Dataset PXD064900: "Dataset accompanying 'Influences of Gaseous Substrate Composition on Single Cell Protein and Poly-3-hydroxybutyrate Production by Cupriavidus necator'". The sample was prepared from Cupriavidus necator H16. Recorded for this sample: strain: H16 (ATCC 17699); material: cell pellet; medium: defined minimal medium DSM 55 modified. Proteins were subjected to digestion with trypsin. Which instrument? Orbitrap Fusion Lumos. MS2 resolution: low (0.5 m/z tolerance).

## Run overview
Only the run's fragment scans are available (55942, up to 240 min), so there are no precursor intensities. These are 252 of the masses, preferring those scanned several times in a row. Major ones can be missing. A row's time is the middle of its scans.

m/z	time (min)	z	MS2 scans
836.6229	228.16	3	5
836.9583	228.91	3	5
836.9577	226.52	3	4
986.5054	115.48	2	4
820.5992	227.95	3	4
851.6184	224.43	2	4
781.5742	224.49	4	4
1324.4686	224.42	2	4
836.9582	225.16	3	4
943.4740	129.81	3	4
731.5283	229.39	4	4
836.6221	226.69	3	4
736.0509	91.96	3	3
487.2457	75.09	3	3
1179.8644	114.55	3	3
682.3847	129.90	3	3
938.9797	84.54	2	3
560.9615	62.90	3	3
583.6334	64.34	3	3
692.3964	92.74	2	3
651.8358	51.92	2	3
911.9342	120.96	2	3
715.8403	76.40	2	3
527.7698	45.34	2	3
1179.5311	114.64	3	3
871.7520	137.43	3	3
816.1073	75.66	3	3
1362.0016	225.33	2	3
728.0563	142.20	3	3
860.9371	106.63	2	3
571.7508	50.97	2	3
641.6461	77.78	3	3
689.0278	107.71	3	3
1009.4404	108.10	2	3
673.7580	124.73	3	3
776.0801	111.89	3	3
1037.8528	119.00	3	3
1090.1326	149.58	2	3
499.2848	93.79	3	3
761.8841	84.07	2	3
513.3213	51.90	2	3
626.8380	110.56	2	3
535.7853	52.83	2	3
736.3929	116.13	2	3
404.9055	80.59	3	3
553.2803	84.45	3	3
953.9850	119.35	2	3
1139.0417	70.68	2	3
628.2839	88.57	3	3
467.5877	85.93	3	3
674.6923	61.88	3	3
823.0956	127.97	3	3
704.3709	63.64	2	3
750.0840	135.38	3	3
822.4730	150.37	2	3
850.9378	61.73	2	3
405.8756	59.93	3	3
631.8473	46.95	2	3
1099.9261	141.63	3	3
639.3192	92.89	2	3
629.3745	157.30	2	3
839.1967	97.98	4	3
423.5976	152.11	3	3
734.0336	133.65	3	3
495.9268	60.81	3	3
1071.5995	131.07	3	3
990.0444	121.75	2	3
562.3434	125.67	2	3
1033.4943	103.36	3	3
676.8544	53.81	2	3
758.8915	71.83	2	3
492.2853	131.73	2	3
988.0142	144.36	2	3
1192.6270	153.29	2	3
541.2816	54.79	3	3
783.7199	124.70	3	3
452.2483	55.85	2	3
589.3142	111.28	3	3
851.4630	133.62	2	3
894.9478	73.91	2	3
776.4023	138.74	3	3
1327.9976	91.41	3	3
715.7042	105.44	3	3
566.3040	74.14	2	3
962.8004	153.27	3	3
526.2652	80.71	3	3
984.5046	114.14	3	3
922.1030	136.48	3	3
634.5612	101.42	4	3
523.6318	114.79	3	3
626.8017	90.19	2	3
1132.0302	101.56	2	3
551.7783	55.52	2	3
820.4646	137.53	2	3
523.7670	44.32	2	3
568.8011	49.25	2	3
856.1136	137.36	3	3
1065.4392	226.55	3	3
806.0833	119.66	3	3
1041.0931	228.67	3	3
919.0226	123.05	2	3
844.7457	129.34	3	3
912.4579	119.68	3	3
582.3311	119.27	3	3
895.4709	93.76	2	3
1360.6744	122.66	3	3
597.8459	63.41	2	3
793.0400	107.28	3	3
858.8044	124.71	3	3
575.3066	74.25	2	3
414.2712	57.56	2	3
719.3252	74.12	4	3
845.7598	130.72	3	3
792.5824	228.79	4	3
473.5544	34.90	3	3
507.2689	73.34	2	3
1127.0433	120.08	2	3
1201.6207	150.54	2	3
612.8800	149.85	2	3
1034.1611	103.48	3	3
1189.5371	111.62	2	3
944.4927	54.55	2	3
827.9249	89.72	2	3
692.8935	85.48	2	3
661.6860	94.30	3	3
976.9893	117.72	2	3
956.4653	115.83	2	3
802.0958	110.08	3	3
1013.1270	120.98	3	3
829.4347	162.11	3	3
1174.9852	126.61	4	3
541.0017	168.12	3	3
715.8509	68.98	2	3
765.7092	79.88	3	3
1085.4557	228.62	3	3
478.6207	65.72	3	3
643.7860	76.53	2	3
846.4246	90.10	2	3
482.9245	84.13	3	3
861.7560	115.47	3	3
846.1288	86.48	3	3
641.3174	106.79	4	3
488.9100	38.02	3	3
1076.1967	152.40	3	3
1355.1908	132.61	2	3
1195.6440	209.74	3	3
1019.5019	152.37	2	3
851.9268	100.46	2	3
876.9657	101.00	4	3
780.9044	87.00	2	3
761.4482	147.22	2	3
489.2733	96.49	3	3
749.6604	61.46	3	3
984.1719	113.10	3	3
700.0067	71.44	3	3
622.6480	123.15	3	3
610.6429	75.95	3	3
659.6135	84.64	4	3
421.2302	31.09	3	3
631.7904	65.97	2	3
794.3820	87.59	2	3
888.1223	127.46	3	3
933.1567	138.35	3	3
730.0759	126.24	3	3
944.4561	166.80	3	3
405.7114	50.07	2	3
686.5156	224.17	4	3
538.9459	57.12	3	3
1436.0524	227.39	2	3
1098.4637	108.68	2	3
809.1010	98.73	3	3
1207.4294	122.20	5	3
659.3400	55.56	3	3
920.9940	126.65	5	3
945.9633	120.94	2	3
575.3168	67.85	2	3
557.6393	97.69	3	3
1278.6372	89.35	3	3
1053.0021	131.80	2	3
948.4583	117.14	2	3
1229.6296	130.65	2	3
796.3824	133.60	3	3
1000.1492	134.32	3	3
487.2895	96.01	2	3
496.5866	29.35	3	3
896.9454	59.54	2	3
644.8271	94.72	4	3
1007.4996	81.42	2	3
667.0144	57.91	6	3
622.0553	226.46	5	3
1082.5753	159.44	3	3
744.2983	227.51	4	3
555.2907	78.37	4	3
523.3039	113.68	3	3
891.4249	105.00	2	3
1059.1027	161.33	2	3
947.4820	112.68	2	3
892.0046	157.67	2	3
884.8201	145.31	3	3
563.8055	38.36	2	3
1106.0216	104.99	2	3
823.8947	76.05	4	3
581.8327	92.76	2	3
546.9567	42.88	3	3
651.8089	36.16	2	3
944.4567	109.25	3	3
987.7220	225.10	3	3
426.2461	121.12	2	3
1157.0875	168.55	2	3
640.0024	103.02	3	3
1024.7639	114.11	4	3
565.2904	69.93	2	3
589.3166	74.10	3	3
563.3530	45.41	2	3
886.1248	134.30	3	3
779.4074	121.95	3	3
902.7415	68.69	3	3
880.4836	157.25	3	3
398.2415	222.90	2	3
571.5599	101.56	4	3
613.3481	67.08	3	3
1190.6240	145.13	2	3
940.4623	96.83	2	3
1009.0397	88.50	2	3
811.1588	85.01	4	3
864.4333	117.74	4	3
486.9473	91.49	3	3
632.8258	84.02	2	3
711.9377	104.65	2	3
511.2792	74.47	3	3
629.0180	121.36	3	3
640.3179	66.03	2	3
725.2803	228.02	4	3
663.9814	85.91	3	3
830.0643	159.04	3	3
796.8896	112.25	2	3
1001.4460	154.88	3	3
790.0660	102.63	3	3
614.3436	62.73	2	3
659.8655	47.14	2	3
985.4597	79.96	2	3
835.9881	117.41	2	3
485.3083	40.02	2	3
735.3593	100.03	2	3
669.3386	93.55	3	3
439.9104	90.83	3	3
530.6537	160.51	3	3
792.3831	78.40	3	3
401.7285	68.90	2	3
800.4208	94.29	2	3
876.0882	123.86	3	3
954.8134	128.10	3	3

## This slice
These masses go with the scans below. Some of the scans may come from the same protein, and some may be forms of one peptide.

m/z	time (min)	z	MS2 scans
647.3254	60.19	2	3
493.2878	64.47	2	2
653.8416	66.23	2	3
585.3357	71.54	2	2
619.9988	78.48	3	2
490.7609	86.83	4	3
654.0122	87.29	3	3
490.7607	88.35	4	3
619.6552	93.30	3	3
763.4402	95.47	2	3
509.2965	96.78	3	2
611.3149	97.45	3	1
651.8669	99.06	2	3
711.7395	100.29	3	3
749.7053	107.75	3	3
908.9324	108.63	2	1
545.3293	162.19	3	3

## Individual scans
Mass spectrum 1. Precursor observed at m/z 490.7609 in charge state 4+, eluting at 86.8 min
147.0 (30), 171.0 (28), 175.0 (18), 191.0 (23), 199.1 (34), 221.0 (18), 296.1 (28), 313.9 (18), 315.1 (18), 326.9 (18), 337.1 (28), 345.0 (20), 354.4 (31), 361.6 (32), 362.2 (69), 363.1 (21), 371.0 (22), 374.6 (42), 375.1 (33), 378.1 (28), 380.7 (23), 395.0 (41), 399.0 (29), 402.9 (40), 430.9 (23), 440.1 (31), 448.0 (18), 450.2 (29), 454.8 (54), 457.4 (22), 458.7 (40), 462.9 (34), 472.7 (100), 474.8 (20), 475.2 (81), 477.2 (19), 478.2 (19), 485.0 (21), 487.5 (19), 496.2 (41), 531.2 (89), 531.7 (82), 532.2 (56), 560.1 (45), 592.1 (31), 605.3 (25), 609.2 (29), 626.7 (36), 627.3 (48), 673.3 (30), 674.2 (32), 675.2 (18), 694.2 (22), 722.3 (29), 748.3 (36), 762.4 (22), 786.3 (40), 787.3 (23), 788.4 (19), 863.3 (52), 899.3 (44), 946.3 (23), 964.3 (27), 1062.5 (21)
Candidates, best first:
1. M[+15.9949]FQHILLPTDGSELSKK (99%)
Source protein: Universal stress protein (H16_A2220, Q0K9K4)
Peak identities: 147.0 = y1+, 337.1 = b5++, 354.4 = y10+++, 362.2 = y3+, 363.1 = y3+ M+1, 374.6 = y7++, 395.0 = a3+, 450.2 = b7++, 475.2 = y4+, 531.2 = y10++, 560.1 = b4+, 605.3 = b16+++ or y16+++, 673.3 = b5+ or y6-H2O+, 748.3 = y7+, 786.3 = b6+, 787.3 = b6+ M+1, 863.3 = y8+, 899.3 = b7+, 946.3 = y9-H2O+, 964.3 = y9+

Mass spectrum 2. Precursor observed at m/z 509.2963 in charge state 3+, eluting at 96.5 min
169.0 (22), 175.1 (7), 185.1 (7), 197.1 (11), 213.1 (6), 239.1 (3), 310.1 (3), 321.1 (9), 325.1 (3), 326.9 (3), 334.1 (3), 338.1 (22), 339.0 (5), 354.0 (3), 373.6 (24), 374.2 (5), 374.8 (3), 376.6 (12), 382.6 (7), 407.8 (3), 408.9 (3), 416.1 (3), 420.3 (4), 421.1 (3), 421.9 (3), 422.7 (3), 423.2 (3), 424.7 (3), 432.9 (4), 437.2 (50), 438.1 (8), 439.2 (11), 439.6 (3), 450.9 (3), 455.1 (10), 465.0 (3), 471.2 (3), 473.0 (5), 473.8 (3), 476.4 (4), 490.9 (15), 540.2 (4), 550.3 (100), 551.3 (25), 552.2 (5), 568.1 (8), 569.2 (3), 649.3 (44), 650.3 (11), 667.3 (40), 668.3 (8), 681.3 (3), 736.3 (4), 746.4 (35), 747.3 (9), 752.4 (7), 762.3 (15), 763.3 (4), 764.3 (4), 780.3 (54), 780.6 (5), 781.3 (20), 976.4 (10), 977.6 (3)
Candidates, best first:
1. VLTHTDIPVIVYR (99%)
Source protein: Universal stress protein (H16_A2220, Q0K9K4)
Peak identities: 175.1 = y1+, 185.1 = a2+, 213.1 = b2+, 321.1 = y2-NH3+, 334.1 = b6++, 338.1 = y2+, 373.6 = y6++, 423.2 = a4+, 437.2 = y3+, 438.1 = y3+ M+1, 439.2 = b8++, 550.3 = y4+, 551.3 = y4+ M+1, 649.3 = y5+, 650.3 = y5+ M+1, 667.3 = b6+, 668.3 = b6+ M+1, 746.4 = y6+, 747.3 = y6+ M+1, 762.3 = b7-H2O+, 763.3 = b7-H2O+ M+1, 780.3 = b7+, 976.4 = b9+

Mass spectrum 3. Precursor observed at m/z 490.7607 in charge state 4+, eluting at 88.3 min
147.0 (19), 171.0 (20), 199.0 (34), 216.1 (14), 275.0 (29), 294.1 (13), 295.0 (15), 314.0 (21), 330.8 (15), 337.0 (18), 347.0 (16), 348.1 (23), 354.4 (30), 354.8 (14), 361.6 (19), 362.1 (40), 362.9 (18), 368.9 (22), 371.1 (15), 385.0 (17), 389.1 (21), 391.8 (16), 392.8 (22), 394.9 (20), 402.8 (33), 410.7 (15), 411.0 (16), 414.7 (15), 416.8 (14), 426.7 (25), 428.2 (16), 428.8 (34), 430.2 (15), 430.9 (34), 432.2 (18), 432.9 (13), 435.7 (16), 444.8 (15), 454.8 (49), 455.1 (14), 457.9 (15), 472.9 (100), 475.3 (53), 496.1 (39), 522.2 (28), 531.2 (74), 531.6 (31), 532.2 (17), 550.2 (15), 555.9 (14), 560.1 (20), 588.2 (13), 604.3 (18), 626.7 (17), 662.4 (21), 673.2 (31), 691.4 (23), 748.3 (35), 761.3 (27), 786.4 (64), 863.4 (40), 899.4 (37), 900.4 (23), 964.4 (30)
Same precursor as scan 1, but 2 min later. The peaks in common include scan 1's y1+, y3+, y4+, y7+, y8+, y9+, y10++ and y10+++.
Candidates, best first:
1. M[+15.9949]FQHILLPTDGSELSKK (99%)
Source protein: Universal stress protein (H16_A2220, Q0K9K4)
Peak identities: 147.0 = y1+, 275.0 = y2+, 295.0 = b2+, 354.4 = y10+++, 362.1 = y3+, 430.2 = y12+++, 432.2 = y8++, 475.3 = y4+, 531.2 = y10++, 560.1 = b4+, 588.2 = y11++, 604.3 = y5+, 673.2 = b5+, 691.4 = y6+, 748.3 = y7+, 786.4 = b6+, 863.4 = y8+, 899.4 = b7+, 900.4 = b7+ M+1, 964.4 = y9+

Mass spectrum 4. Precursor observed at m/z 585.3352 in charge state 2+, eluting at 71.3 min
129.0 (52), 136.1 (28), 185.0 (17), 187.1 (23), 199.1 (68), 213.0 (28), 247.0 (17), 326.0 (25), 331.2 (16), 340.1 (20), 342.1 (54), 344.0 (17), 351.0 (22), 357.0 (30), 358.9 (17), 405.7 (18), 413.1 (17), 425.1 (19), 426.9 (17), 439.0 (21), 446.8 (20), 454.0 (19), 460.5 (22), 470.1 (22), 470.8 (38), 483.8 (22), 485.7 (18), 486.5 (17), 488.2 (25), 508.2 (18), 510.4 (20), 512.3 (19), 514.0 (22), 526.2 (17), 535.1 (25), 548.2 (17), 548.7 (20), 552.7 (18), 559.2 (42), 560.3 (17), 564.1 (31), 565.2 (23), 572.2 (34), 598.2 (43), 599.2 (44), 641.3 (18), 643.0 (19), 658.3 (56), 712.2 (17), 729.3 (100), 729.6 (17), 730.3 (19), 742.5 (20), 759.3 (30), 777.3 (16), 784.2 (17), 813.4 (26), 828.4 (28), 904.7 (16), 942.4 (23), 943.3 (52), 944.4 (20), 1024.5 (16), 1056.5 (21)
Candidates, best first:
1. LIDVAVAANQR (99%)
Source protein: MBL fold metallo-hydrolase (H16_A3623, Q0K5P1)
Peak identities: 199.1 = a2+, 342.1 = b3+, 470.1 = y4-H2O+, 488.2 = y4+, 512.3 = b5+, 559.2 = y5+, 560.3 = y5+ M+1, 658.3 = y6+, 729.3 = y7+, 828.4 = y8+, 943.3 = y9+, 944.4 = y9+ M+1, 1056.5 = y10+

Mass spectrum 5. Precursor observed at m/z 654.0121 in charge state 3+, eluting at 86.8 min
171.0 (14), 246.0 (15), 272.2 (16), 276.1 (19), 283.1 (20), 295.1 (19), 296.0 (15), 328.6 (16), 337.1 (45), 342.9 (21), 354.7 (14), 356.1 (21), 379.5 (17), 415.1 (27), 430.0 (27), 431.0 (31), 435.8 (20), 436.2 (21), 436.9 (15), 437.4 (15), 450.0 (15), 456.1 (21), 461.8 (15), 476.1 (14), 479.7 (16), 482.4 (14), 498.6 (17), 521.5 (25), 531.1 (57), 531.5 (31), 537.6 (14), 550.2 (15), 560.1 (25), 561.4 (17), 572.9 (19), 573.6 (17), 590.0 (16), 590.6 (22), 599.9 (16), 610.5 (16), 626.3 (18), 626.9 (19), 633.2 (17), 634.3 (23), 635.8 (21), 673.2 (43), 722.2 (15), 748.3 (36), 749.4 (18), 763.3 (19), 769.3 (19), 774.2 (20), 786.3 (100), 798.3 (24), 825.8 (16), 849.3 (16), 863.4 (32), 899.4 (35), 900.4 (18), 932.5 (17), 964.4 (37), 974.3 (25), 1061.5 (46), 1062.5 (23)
Same neutral mass as scan 1, at another charge and at about the same time. Recurring here: scan 1's b4+, b5++, b6+, b7+, y7+, y8+, y9+ and y10++.
Candidates, best first:
1. M[+15.9949]FQHILLPTDGSELSKK (99%)
Source protein: Universal stress protein (H16_A2220, Q0K9K4)
Peak identities: 295.1 = b2+, 337.1 = b5++, 498.6 = b8++, 531.1 = y10++, 560.1 = b4+, 626.3 = b11-H2O++, 673.2 = b5+, 748.3 = y7+, 749.4 = y7+ M+1, 769.3 = b6-NH3+ or y14++, 786.3 = b6+, 863.4 = y8+, 899.4 = b7+, 900.4 = b7+ M+1, 964.4 = y9+, 1061.5 = y10+, 1062.5 = y10+ M+1

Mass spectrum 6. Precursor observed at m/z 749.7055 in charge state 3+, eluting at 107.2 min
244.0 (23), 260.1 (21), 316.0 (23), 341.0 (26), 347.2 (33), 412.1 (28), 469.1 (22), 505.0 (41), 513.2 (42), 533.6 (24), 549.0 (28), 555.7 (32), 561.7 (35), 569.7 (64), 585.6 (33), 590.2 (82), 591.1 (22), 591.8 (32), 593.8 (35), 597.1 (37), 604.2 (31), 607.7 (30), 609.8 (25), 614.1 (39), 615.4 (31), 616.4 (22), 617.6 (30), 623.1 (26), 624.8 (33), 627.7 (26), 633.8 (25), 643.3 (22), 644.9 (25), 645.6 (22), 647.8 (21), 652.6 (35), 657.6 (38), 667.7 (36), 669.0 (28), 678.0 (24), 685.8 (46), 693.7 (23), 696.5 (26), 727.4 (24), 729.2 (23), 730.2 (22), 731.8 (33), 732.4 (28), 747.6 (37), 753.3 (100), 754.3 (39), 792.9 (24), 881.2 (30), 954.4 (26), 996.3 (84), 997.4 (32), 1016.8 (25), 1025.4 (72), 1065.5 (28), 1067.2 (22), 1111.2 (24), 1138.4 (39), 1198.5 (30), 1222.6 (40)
Candidates, best first:
1. SKNNGIDPQALIDQYGADTAR (99%)
Source protein: Leucine--tRNA ligase (leuS, Q0K707)
Peak identities: 347.2 = y3+, 513.2 = b10++, 555.7 = y10++, 569.7 = b11++, 590.2 = y6+, 591.1 = y6+ M+1, 614.1 = b6+, 647.8 = y12++, 729.2 = b7+, 747.6 = b14++, 753.3 = y7+, 754.3 = y7+ M+1, 881.2 = y8+, 954.4 = b9+, 996.3 = y9+, 997.4 = y9+ M+1, 1016.8 = y19++, 1025.4 = b10+, 1138.4 = b11+, 1222.6 = y11+

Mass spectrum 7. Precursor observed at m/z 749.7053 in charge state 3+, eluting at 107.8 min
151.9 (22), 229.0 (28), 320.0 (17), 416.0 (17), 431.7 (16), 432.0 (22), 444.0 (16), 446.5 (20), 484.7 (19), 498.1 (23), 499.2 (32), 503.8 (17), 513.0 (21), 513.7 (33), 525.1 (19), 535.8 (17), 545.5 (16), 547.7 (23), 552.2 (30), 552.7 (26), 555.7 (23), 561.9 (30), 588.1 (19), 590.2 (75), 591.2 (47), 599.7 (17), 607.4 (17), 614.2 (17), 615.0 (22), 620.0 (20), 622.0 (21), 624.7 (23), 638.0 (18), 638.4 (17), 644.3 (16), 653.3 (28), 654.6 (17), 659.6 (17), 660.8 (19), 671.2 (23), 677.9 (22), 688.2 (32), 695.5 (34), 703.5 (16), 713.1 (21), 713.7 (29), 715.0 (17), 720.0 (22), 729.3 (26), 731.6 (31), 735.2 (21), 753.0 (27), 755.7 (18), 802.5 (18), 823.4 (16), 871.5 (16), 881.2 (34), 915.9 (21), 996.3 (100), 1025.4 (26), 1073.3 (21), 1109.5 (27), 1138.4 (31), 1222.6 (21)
Same precursor as scan 6. The peaks in common include that scan's b7+, b10+, b11+, y6+, y8+, y9+, y10++ and y11+.
Candidates, best first:
1. SKNNGIDPQALIDQYGADTAR (90%)
Source protein: Leucine--tRNA ligase (leuS, Q0K707)
Peak identities: 229.0 = y2-NH3+, 444.0 = b4+ or y4-H2O+, 513.7 = b10++, 555.7 = y10++, 590.2 = y6+, 614.2 = b6+, 638.4 = y12-H2O++, 729.3 = b7+, 735.2 = y7-H2O+, 881.2 = y8+, 996.3 = y9+, 1025.4 = b10+, 1109.5 = y10+, 1138.4 = b11+, 1222.6 = y11+

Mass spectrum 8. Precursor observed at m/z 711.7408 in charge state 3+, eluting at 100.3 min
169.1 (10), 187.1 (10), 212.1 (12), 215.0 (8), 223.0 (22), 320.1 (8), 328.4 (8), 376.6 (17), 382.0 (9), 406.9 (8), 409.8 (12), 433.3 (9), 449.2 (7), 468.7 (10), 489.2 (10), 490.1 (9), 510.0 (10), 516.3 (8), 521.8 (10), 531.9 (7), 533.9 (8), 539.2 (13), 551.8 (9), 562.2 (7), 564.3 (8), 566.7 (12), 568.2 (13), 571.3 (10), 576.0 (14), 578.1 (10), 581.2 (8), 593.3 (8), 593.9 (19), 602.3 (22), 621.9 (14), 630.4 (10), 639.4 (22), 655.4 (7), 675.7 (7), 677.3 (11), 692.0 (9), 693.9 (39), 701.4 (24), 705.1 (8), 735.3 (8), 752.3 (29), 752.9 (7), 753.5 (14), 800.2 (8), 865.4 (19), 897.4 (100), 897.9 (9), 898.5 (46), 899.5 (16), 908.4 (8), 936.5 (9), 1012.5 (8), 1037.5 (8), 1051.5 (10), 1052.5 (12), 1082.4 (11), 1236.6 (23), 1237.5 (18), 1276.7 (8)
Candidates, best first:
1. GRPVGATLIADGQPVVIGGVEK (99%)
Source protein: Leucine--tRNA ligase (leuS, Q0K707)
Peak identities: 320.1 = b7++, 376.6 = b8++, 433.3 = b9++, 468.7 = b10++, 489.2 = y5+, 602.3 = y6+, 639.4 = b7+, 701.4 = y7+, 735.3 = b8-NH3+, 752.3 = b8+, 800.2 = y8+, 865.4 = b9+, 897.4 = y9+, 908.4 = a10+, 936.5 = b10+, 1051.5 = b11+, 1082.4 = y11+, 1236.6 = b13+, 1237.5 = b13+ M+1

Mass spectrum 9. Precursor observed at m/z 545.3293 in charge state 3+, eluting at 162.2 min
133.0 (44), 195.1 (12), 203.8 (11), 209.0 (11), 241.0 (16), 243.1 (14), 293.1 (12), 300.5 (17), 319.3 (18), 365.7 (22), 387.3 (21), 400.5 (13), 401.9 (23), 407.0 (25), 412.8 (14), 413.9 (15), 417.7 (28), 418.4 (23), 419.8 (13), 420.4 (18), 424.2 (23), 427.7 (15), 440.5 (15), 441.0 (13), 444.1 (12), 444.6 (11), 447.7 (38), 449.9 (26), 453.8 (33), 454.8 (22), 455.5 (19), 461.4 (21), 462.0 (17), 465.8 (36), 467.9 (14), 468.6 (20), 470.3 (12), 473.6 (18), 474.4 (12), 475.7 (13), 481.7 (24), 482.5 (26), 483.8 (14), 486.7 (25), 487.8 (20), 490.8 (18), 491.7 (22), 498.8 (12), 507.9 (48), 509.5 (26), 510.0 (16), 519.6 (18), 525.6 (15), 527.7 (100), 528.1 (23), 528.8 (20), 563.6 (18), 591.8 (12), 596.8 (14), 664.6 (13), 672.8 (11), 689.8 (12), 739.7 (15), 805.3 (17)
Candidates, best first: no confident match

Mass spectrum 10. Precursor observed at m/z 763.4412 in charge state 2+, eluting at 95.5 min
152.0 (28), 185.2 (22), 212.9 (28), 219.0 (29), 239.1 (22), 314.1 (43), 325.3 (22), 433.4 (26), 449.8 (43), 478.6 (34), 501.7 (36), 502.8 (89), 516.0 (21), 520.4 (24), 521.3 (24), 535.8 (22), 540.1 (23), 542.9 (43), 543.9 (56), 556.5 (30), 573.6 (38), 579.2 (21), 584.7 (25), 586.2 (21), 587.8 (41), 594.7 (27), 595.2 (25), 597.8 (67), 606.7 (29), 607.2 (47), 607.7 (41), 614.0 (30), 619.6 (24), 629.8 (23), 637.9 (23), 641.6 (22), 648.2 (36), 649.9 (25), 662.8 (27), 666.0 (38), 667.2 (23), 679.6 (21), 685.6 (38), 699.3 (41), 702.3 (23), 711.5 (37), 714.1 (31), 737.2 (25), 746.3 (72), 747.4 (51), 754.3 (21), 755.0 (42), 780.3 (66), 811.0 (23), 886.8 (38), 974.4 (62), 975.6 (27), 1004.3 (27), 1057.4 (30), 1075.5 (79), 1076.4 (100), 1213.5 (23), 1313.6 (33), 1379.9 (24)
Same neutral mass as scan 2, in a different charge state. Recurring here: that scan's b2+, b6+, b7+ and y6+.
Candidates, best first:
1. VLTHTDIPVIVYR (99%)
Source protein: Universal stress protein (H16_A2220, Q0K9K4)
Peak identities: 185.2 = a2+, 212.9 = b2+, 314.1 = b3+, 594.7 = b11++, 607.2 = y10++, 667.2 = b6+, 746.3 = y6+, 754.3 = p-H2O++, 780.3 = b7+, 974.4 = y8+, 1075.5 = y9+, 1313.6 = y11+

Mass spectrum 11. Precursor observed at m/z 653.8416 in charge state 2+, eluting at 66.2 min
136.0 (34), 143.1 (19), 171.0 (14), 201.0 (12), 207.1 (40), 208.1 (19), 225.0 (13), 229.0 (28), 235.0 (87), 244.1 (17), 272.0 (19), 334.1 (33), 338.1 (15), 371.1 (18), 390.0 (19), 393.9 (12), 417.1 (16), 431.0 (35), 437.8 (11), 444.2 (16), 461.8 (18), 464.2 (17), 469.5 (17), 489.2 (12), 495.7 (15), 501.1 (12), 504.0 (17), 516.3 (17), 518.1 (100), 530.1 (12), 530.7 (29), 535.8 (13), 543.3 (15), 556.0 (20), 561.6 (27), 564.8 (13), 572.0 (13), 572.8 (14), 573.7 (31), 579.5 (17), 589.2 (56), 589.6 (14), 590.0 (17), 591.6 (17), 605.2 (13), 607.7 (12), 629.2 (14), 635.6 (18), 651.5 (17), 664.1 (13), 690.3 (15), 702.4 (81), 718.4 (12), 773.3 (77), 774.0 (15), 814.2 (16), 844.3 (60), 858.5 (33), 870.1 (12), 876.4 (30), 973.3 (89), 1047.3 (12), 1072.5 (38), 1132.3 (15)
Candidates, best first:
1. AYVEAALASQQR (99%)
Source protein: CTP synthase (pyrG, Q0KCE5)
Peak identities: 136.0 = Y immonium, 207.1 = a2+, 235.0 = b2+, 334.1 = b3+, 431.0 = y3+, 518.1 = y4+, 589.2 = y5+, 605.2 = b6+, 690.3 = a7+, 702.4 = y6+, 718.4 = b7+, 773.3 = y7+, 844.3 = y8+, 876.4 = b9+, 973.3 = y9+, 1072.5 = y10+, 1132.3 = b11+

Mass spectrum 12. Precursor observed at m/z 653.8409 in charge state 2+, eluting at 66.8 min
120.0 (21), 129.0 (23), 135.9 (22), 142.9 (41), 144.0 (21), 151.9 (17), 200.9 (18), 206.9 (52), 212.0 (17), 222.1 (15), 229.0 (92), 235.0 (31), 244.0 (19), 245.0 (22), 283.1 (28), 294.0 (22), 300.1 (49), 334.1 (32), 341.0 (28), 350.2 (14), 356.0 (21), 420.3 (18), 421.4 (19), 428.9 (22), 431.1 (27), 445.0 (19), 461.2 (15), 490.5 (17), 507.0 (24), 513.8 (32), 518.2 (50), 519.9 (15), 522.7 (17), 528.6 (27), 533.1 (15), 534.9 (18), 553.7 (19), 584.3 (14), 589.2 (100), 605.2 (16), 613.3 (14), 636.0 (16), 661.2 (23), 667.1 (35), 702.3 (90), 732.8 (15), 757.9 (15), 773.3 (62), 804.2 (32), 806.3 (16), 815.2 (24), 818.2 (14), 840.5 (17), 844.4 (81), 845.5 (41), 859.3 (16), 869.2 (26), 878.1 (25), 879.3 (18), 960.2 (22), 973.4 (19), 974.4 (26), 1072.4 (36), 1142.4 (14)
The same precursor as scan 11. The peaks in common include scan 11's y3+, y4+, y5+, y6+, y7+, y8+, y9+ and y10+.
Candidates, best first:
1. AYVEAALASQQR (99%)
Source protein: CTP synthase (pyrG, Q0KCE5)
Peak identities: 135.9 = Y immonium, 206.9 = a2+, 235.0 = b2+, 334.1 = b3+, 431.1 = y3+, 518.2 = y4+, 589.2 = y5+, 605.2 = b6+, 702.3 = y6+, 773.3 = y7+, 844.4 = y8+, 845.5 = y8+ M+1, 973.4 = y9+, 1072.4 = y10+

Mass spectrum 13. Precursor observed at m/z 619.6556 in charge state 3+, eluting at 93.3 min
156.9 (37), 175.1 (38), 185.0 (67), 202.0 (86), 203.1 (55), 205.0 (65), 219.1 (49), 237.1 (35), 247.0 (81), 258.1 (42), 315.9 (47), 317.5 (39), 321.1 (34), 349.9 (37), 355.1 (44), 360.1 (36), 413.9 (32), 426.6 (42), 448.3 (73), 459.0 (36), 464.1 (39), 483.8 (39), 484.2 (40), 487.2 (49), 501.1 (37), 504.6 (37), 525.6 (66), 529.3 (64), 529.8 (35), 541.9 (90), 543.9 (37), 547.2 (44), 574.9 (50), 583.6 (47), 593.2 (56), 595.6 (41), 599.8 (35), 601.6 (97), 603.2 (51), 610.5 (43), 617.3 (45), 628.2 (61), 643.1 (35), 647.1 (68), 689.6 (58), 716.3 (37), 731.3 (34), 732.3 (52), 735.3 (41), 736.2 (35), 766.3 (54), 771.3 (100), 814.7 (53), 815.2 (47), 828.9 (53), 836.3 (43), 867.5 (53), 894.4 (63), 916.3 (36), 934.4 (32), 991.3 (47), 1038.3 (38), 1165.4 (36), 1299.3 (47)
Candidates, best first:
1. SNNFTTGQIYESVIRK (90%)
Source protein: CTP synthase (pyrG, Q0KCE5)
Peak identities: 202.0 = b2+, 504.6 = y8++, 628.2 = b11++, 731.3 = y6+, 771.3 = y13++, 828.9 = y14++, 894.4 = y7+

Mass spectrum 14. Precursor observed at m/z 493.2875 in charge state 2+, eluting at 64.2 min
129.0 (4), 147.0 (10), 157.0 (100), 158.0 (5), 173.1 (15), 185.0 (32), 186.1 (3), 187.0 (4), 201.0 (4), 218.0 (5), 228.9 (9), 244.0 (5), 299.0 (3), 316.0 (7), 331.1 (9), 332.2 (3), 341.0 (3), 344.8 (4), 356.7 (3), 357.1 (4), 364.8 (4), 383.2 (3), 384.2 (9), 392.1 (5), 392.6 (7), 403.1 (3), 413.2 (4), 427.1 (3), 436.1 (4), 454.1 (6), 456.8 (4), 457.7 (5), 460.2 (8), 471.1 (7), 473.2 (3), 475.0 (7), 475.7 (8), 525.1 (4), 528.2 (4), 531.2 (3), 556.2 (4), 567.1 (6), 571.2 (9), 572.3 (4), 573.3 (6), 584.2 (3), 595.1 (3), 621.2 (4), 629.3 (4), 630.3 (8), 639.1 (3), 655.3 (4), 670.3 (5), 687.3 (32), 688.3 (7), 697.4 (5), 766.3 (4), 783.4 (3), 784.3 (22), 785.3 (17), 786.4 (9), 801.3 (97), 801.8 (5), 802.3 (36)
Candidates, best first:
1. AINGGLELAK (99%)
Source protein: Universal stress protein (H16_A2220, Q0K9K4)
Peak identities: 129.0 = y1-H2O+, 147.0 = y1+, 157.0 = a2+, 185.0 = b2+, 201.0 = y2-NH3+, 218.0 = y2+, 299.0 = b3+, 331.1 = y3+, 413.2 = b5+, 460.2 = y4+, 556.2 = y5-NH3+, 573.3 = y5+, 630.3 = y6+, 655.3 = b7+, 670.3 = y7-NH3+, 687.3 = y7+, 688.3 = y7+ M+1, 783.4 = y8-H2O+, 784.3 = y8-NH3+, 801.3 = y8+

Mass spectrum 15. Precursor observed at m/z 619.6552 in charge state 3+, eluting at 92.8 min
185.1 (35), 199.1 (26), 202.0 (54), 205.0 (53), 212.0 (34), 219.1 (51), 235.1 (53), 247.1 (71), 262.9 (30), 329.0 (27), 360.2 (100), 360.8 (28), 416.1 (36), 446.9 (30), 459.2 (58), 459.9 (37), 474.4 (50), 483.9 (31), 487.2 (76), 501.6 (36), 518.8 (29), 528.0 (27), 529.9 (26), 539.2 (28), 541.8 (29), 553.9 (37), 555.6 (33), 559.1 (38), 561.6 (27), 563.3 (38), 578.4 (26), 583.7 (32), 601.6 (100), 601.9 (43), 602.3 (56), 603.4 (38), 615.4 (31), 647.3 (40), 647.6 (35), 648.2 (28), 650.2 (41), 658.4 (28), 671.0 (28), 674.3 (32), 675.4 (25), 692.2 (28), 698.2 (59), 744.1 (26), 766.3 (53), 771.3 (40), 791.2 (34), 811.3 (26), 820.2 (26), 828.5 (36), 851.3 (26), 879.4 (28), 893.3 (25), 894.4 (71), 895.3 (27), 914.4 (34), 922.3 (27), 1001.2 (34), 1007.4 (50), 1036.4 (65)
The same precursor as scan 13. The peaks in common include that scan's b2+, y7+, y13++ and y14++.
Candidates, best first:
1. SNNFTTGQIYESVIRK (98%)
Source protein: CTP synthase (pyrG, Q0KCE5)
Peak identities: 202.0 = b2+, 416.1 = y3+, 602.3 = y5+, 647.3 = y11++, 698.2 = y12++, 771.3 = y13++, 828.5 = y14++, 894.4 = y7+, 895.3 = y7+ M+1, 1007.4 = y8+

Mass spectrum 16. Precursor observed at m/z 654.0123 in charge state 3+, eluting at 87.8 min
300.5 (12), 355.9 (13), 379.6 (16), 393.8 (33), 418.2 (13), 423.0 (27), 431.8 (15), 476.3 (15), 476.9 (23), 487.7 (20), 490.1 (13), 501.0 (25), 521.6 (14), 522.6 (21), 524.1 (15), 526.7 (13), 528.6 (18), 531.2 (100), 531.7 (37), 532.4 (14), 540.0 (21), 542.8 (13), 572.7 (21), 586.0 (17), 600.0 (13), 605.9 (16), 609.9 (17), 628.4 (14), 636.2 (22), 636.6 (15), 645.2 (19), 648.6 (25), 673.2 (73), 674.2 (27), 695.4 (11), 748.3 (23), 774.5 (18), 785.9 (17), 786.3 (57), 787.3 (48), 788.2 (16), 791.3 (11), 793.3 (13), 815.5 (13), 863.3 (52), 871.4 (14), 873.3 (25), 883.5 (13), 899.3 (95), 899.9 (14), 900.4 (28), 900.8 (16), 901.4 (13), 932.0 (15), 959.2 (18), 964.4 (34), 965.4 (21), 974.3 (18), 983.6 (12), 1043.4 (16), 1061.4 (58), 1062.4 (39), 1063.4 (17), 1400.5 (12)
Same neutral mass as scan 1, at another charge. Recurring here: scan 1's b6+, b7+, y7+, y8+, y9+ and y10++.
Candidates, best first:
1. M[+15.9949]FQHILLPTDGSELSKK (99%)
Source protein: Universal stress protein (H16_A2220, Q0K9K4)
Peak identities: 393.8 = b6++, 423.0 = b3+, 531.2 = y10++, 645.2 = a5+, 673.2 = b5+, 674.2 = b5+ M+1, 748.3 = y7+, 786.3 = b6+, 863.3 = y8+, 871.4 = a7+, 899.3 = b7+, 964.4 = y9+, 965.4 = y9+ M+1, 1043.4 = y10-H2O+, 1061.4 = y10+, 1062.4 = y10+ M+1

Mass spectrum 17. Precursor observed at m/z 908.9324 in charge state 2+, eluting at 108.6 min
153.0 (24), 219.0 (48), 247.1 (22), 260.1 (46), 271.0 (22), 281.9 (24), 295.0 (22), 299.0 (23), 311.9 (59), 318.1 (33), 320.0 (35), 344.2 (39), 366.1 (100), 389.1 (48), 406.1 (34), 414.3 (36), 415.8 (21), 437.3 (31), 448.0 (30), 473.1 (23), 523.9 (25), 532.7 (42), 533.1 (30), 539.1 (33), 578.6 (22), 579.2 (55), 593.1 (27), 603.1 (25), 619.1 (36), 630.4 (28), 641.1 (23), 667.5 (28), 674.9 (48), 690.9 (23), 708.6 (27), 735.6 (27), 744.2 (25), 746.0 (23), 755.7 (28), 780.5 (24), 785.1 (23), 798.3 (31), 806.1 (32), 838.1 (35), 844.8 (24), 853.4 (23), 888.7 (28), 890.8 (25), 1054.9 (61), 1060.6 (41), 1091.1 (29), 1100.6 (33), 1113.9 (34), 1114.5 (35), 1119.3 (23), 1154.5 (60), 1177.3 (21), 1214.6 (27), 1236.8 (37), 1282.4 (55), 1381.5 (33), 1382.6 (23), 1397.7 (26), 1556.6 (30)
Candidates, best first: unassigned

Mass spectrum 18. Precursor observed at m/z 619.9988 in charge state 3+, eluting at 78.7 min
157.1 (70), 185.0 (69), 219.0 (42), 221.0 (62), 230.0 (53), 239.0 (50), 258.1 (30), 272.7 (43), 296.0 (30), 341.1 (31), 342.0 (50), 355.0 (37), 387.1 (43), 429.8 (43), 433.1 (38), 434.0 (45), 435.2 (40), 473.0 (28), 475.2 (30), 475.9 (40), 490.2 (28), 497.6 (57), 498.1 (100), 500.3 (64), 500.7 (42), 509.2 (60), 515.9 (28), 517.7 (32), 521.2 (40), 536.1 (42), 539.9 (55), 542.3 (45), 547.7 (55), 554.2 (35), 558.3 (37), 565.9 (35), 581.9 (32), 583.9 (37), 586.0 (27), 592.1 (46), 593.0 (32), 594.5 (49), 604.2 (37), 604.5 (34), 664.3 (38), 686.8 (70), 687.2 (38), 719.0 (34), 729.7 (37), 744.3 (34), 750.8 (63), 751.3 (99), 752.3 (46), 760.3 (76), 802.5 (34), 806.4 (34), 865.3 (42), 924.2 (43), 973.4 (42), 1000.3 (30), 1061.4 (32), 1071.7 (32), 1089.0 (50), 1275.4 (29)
Candidates, best first:
1. TQQKPPAGADLSQTFIR (99%)
Source protein: Orotate phosphoribosyltransferase (pyrE, Q0KF45)
Peak identities: 157.1 = y1-H2O+, 230.0 = b2+, 490.2 = y8++, 498.1 = b10++, 536.1 = y4+, 554.2 = y10++ or b11++, 664.3 = y5+, 686.8 = y13++, 750.8 = y14++, 751.3 = y6+ or b7+, 1275.4 = y12+

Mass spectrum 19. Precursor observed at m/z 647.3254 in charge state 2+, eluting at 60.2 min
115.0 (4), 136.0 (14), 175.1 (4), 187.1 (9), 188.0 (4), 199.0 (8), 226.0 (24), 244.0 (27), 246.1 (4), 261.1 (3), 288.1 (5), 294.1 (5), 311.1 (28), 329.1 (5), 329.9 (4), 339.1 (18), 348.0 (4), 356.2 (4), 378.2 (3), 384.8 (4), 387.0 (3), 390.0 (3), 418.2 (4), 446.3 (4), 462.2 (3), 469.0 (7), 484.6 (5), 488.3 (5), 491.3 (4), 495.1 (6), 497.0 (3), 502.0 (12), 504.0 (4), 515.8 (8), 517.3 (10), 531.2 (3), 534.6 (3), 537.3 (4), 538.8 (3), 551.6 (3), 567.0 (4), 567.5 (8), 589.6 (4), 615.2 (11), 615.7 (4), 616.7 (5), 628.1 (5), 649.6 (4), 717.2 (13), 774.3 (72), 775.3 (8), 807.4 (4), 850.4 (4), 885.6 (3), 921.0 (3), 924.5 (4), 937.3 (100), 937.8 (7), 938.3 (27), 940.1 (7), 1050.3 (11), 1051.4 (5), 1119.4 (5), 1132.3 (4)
Candidates, best first:
1. AATIYGAEVNER (99%)
Source protein: CTP synthase (pyrG, Q0KCE5)
Peak identities: 115.0 = a2+, 136.0 = Y immonium, 175.1 = y1+, 226.0 = b3-H2O+, 244.0 = b3+, 329.1 = a4+, 339.1 = b4-H2O+, 418.2 = y3+, 502.0 = b5-H2O+, 517.3 = y4+, 628.1 = y5-H2O+, 717.2 = y6+, 774.3 = y7+, 775.3 = y7+ M+1, 937.3 = y8+, 1050.3 = y9+, 1051.4 = y9+ M+1, 1119.4 = b11+

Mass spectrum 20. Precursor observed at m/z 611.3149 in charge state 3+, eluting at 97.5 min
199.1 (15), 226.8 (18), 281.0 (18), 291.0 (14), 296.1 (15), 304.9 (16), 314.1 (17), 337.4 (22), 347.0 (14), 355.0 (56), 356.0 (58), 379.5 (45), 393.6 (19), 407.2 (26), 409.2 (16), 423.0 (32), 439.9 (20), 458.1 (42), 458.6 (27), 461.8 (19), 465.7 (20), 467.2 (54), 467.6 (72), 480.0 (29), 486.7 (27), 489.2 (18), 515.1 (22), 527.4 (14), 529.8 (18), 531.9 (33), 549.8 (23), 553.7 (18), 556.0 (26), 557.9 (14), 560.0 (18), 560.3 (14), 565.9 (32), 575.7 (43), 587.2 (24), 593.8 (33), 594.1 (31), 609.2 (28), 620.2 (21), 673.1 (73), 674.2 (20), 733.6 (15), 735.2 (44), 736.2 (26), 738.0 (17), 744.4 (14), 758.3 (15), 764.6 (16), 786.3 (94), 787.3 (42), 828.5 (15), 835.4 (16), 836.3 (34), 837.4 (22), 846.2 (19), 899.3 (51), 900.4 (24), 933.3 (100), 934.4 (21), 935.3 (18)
Against scan 3, this peptide measures about 128.09 Da lighter. Shared peaks include scan 3's b4+, b5+, b6+ and b7+. Shifted by that mass, divided by the ion's charge: scan 3's y4+ to 347.0 (y3+ here), y7+ to 620.2 (y6+ here), y8+ to 735.2 (y7+ here), y9+ to 836.3 (y8+ here), y10++ to 467.6 (y9++ here).
Candidates, best first:
1. M[+15.9949]FQHILLPTDGSELSK (99%)
Source protein: Universal stress protein (H16_A2220, Q0K9K4)
Peak identities: 347.0 = y3+, 393.6 = b6++, 423.0 = b3+, 467.6 = y9++, 560.0 = b4+, 620.2 = y6+, 673.1 = b5+, 674.2 = b5+ M+1, 735.2 = y7+, 736.2 = y7+ M+1, 758.3 = a6+, 786.3 = b6+, 787.3 = b6+ M+1, 836.3 = y8+, 837.4 = y8+ M+1, 899.3 = b7+, 900.4 = b7+ M+1, 933.3 = y9+, 934.4 = y9+ M+1

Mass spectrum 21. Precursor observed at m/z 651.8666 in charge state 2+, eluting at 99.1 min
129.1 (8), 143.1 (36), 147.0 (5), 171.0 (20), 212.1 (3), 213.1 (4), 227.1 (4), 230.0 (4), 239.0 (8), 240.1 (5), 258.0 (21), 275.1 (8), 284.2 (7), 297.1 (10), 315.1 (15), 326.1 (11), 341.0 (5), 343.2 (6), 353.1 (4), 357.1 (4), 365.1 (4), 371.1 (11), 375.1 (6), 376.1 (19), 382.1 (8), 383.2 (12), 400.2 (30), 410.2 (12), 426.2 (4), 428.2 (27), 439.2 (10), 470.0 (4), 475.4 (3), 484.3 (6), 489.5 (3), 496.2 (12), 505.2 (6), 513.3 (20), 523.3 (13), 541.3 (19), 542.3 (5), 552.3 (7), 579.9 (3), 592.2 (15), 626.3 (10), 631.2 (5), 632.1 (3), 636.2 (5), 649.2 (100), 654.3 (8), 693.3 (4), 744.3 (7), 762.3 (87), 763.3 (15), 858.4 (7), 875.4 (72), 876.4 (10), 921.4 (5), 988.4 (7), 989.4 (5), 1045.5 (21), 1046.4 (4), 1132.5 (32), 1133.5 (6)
Candidates, best first:
1. GLSGLLLGSETQK (65%)
2. GISGLLLGSETQK (30%)
I/L variants: identical fragment masses.
Source protein: Universal stress protein (H16_A2220, Q0K9K4)
Peak identities, assuming the first: 143.1 = a2+, 147.0 = y1+, 171.0 = b2+, 230.0 = a3+, 258.0 = b3+, 275.1 = y2+, 297.1 = b4-H2O+, 315.1 = b4+, 376.1 = y3+, 382.1 = y7++, 400.2 = a5+, 410.2 = b5-H2O+, 428.2 = b5+, 505.2 = y4+, 513.3 = a6+, 523.3 = b6-H2O+ or y10++, 541.3 = b6+, 542.3 = b6+ M+1, 592.2 = y5+, 626.3 = a7+, 631.2 = y6-H2O+, 636.2 = b7-H2O+, 649.2 = y6+, 654.3 = b7+, 693.3 = b8-H2O+, 744.3 = y7-H2O+, 762.3 = y7+, 763.3 = y7+ M+1, 858.4 = y8-NH3+, 875.4 = y8+, 876.4 = y8+ M+1, 1045.5 = y10+, 1046.4 = y10+ M+1, 1132.5 = y11+, 1133.5 = y11+ M+1

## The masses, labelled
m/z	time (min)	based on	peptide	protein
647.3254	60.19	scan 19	AATIYGAEVNER	pyrG
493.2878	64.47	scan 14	AINGGLELAK	Universal stress protein (Q0K9K4)
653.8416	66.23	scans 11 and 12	AYVEAALASQQR	pyrG
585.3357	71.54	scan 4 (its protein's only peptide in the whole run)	LIDVAVAANQR	MBL fold metallo-hydrolase (Q0K5P1) (rests on one peptide)
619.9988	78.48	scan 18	TQQKPPAGADLSQTFIR	pyrE
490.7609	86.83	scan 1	M[+15.9949]FQHILLPTDGSELSKK	Universal stress protein (Q0K9K4)
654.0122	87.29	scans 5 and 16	M[+15.9949]FQHILLPTDGSELSKK	Universal stress protein (Q0K9K4)
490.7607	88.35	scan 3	M[+15.9949]FQHILLPTDGSELSKK	Universal stress protein (Q0K9K4)
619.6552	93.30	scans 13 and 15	SNNFTTGQIYESVIRK	pyrG
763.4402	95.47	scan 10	VLTHTDIPVIVYR	Universal stress protein (Q0K9K4)
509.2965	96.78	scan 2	VLTHTDIPVIVYR	Universal stress protein (Q0K9K4)
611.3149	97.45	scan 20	M[+15.9949]FQHILLPTDGSELSK	Universal stress protein (Q0K9K4)
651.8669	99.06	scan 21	GLSGLLLGSETQK (I or L uncertain)	Universal stress protein (Q0K9K4)
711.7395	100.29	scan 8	GRPVGATLIADGQPVVIGGVEK	leuS
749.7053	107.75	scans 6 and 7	SKNNGIDPQALIDQYGADTAR	leuS
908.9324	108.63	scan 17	unknown	-
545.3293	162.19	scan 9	unknown	-

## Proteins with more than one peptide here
- Scans 1, 2, 3, 5, 10, 14, 16, 20 and 21: 5 peptides of Universal stress protein (H16_A2220, Q0K9K4). These scans cover residues 1-27 and 119-144 of its 144 residues.
- Scans 6, 7 and 8: 2 peptides of Leucine--tRNA ligase (leuS, Q0K707). These scans cover residues 1085-1106 and 1110-1130 of its 1343 residues.
- Scans 11, 12, 13, 15 and 19: 3 peptides of CTP synthase (pyrG, Q0KCE5). These scans cover residues 86-101, 458-469 and 536-547 of its 550 residues.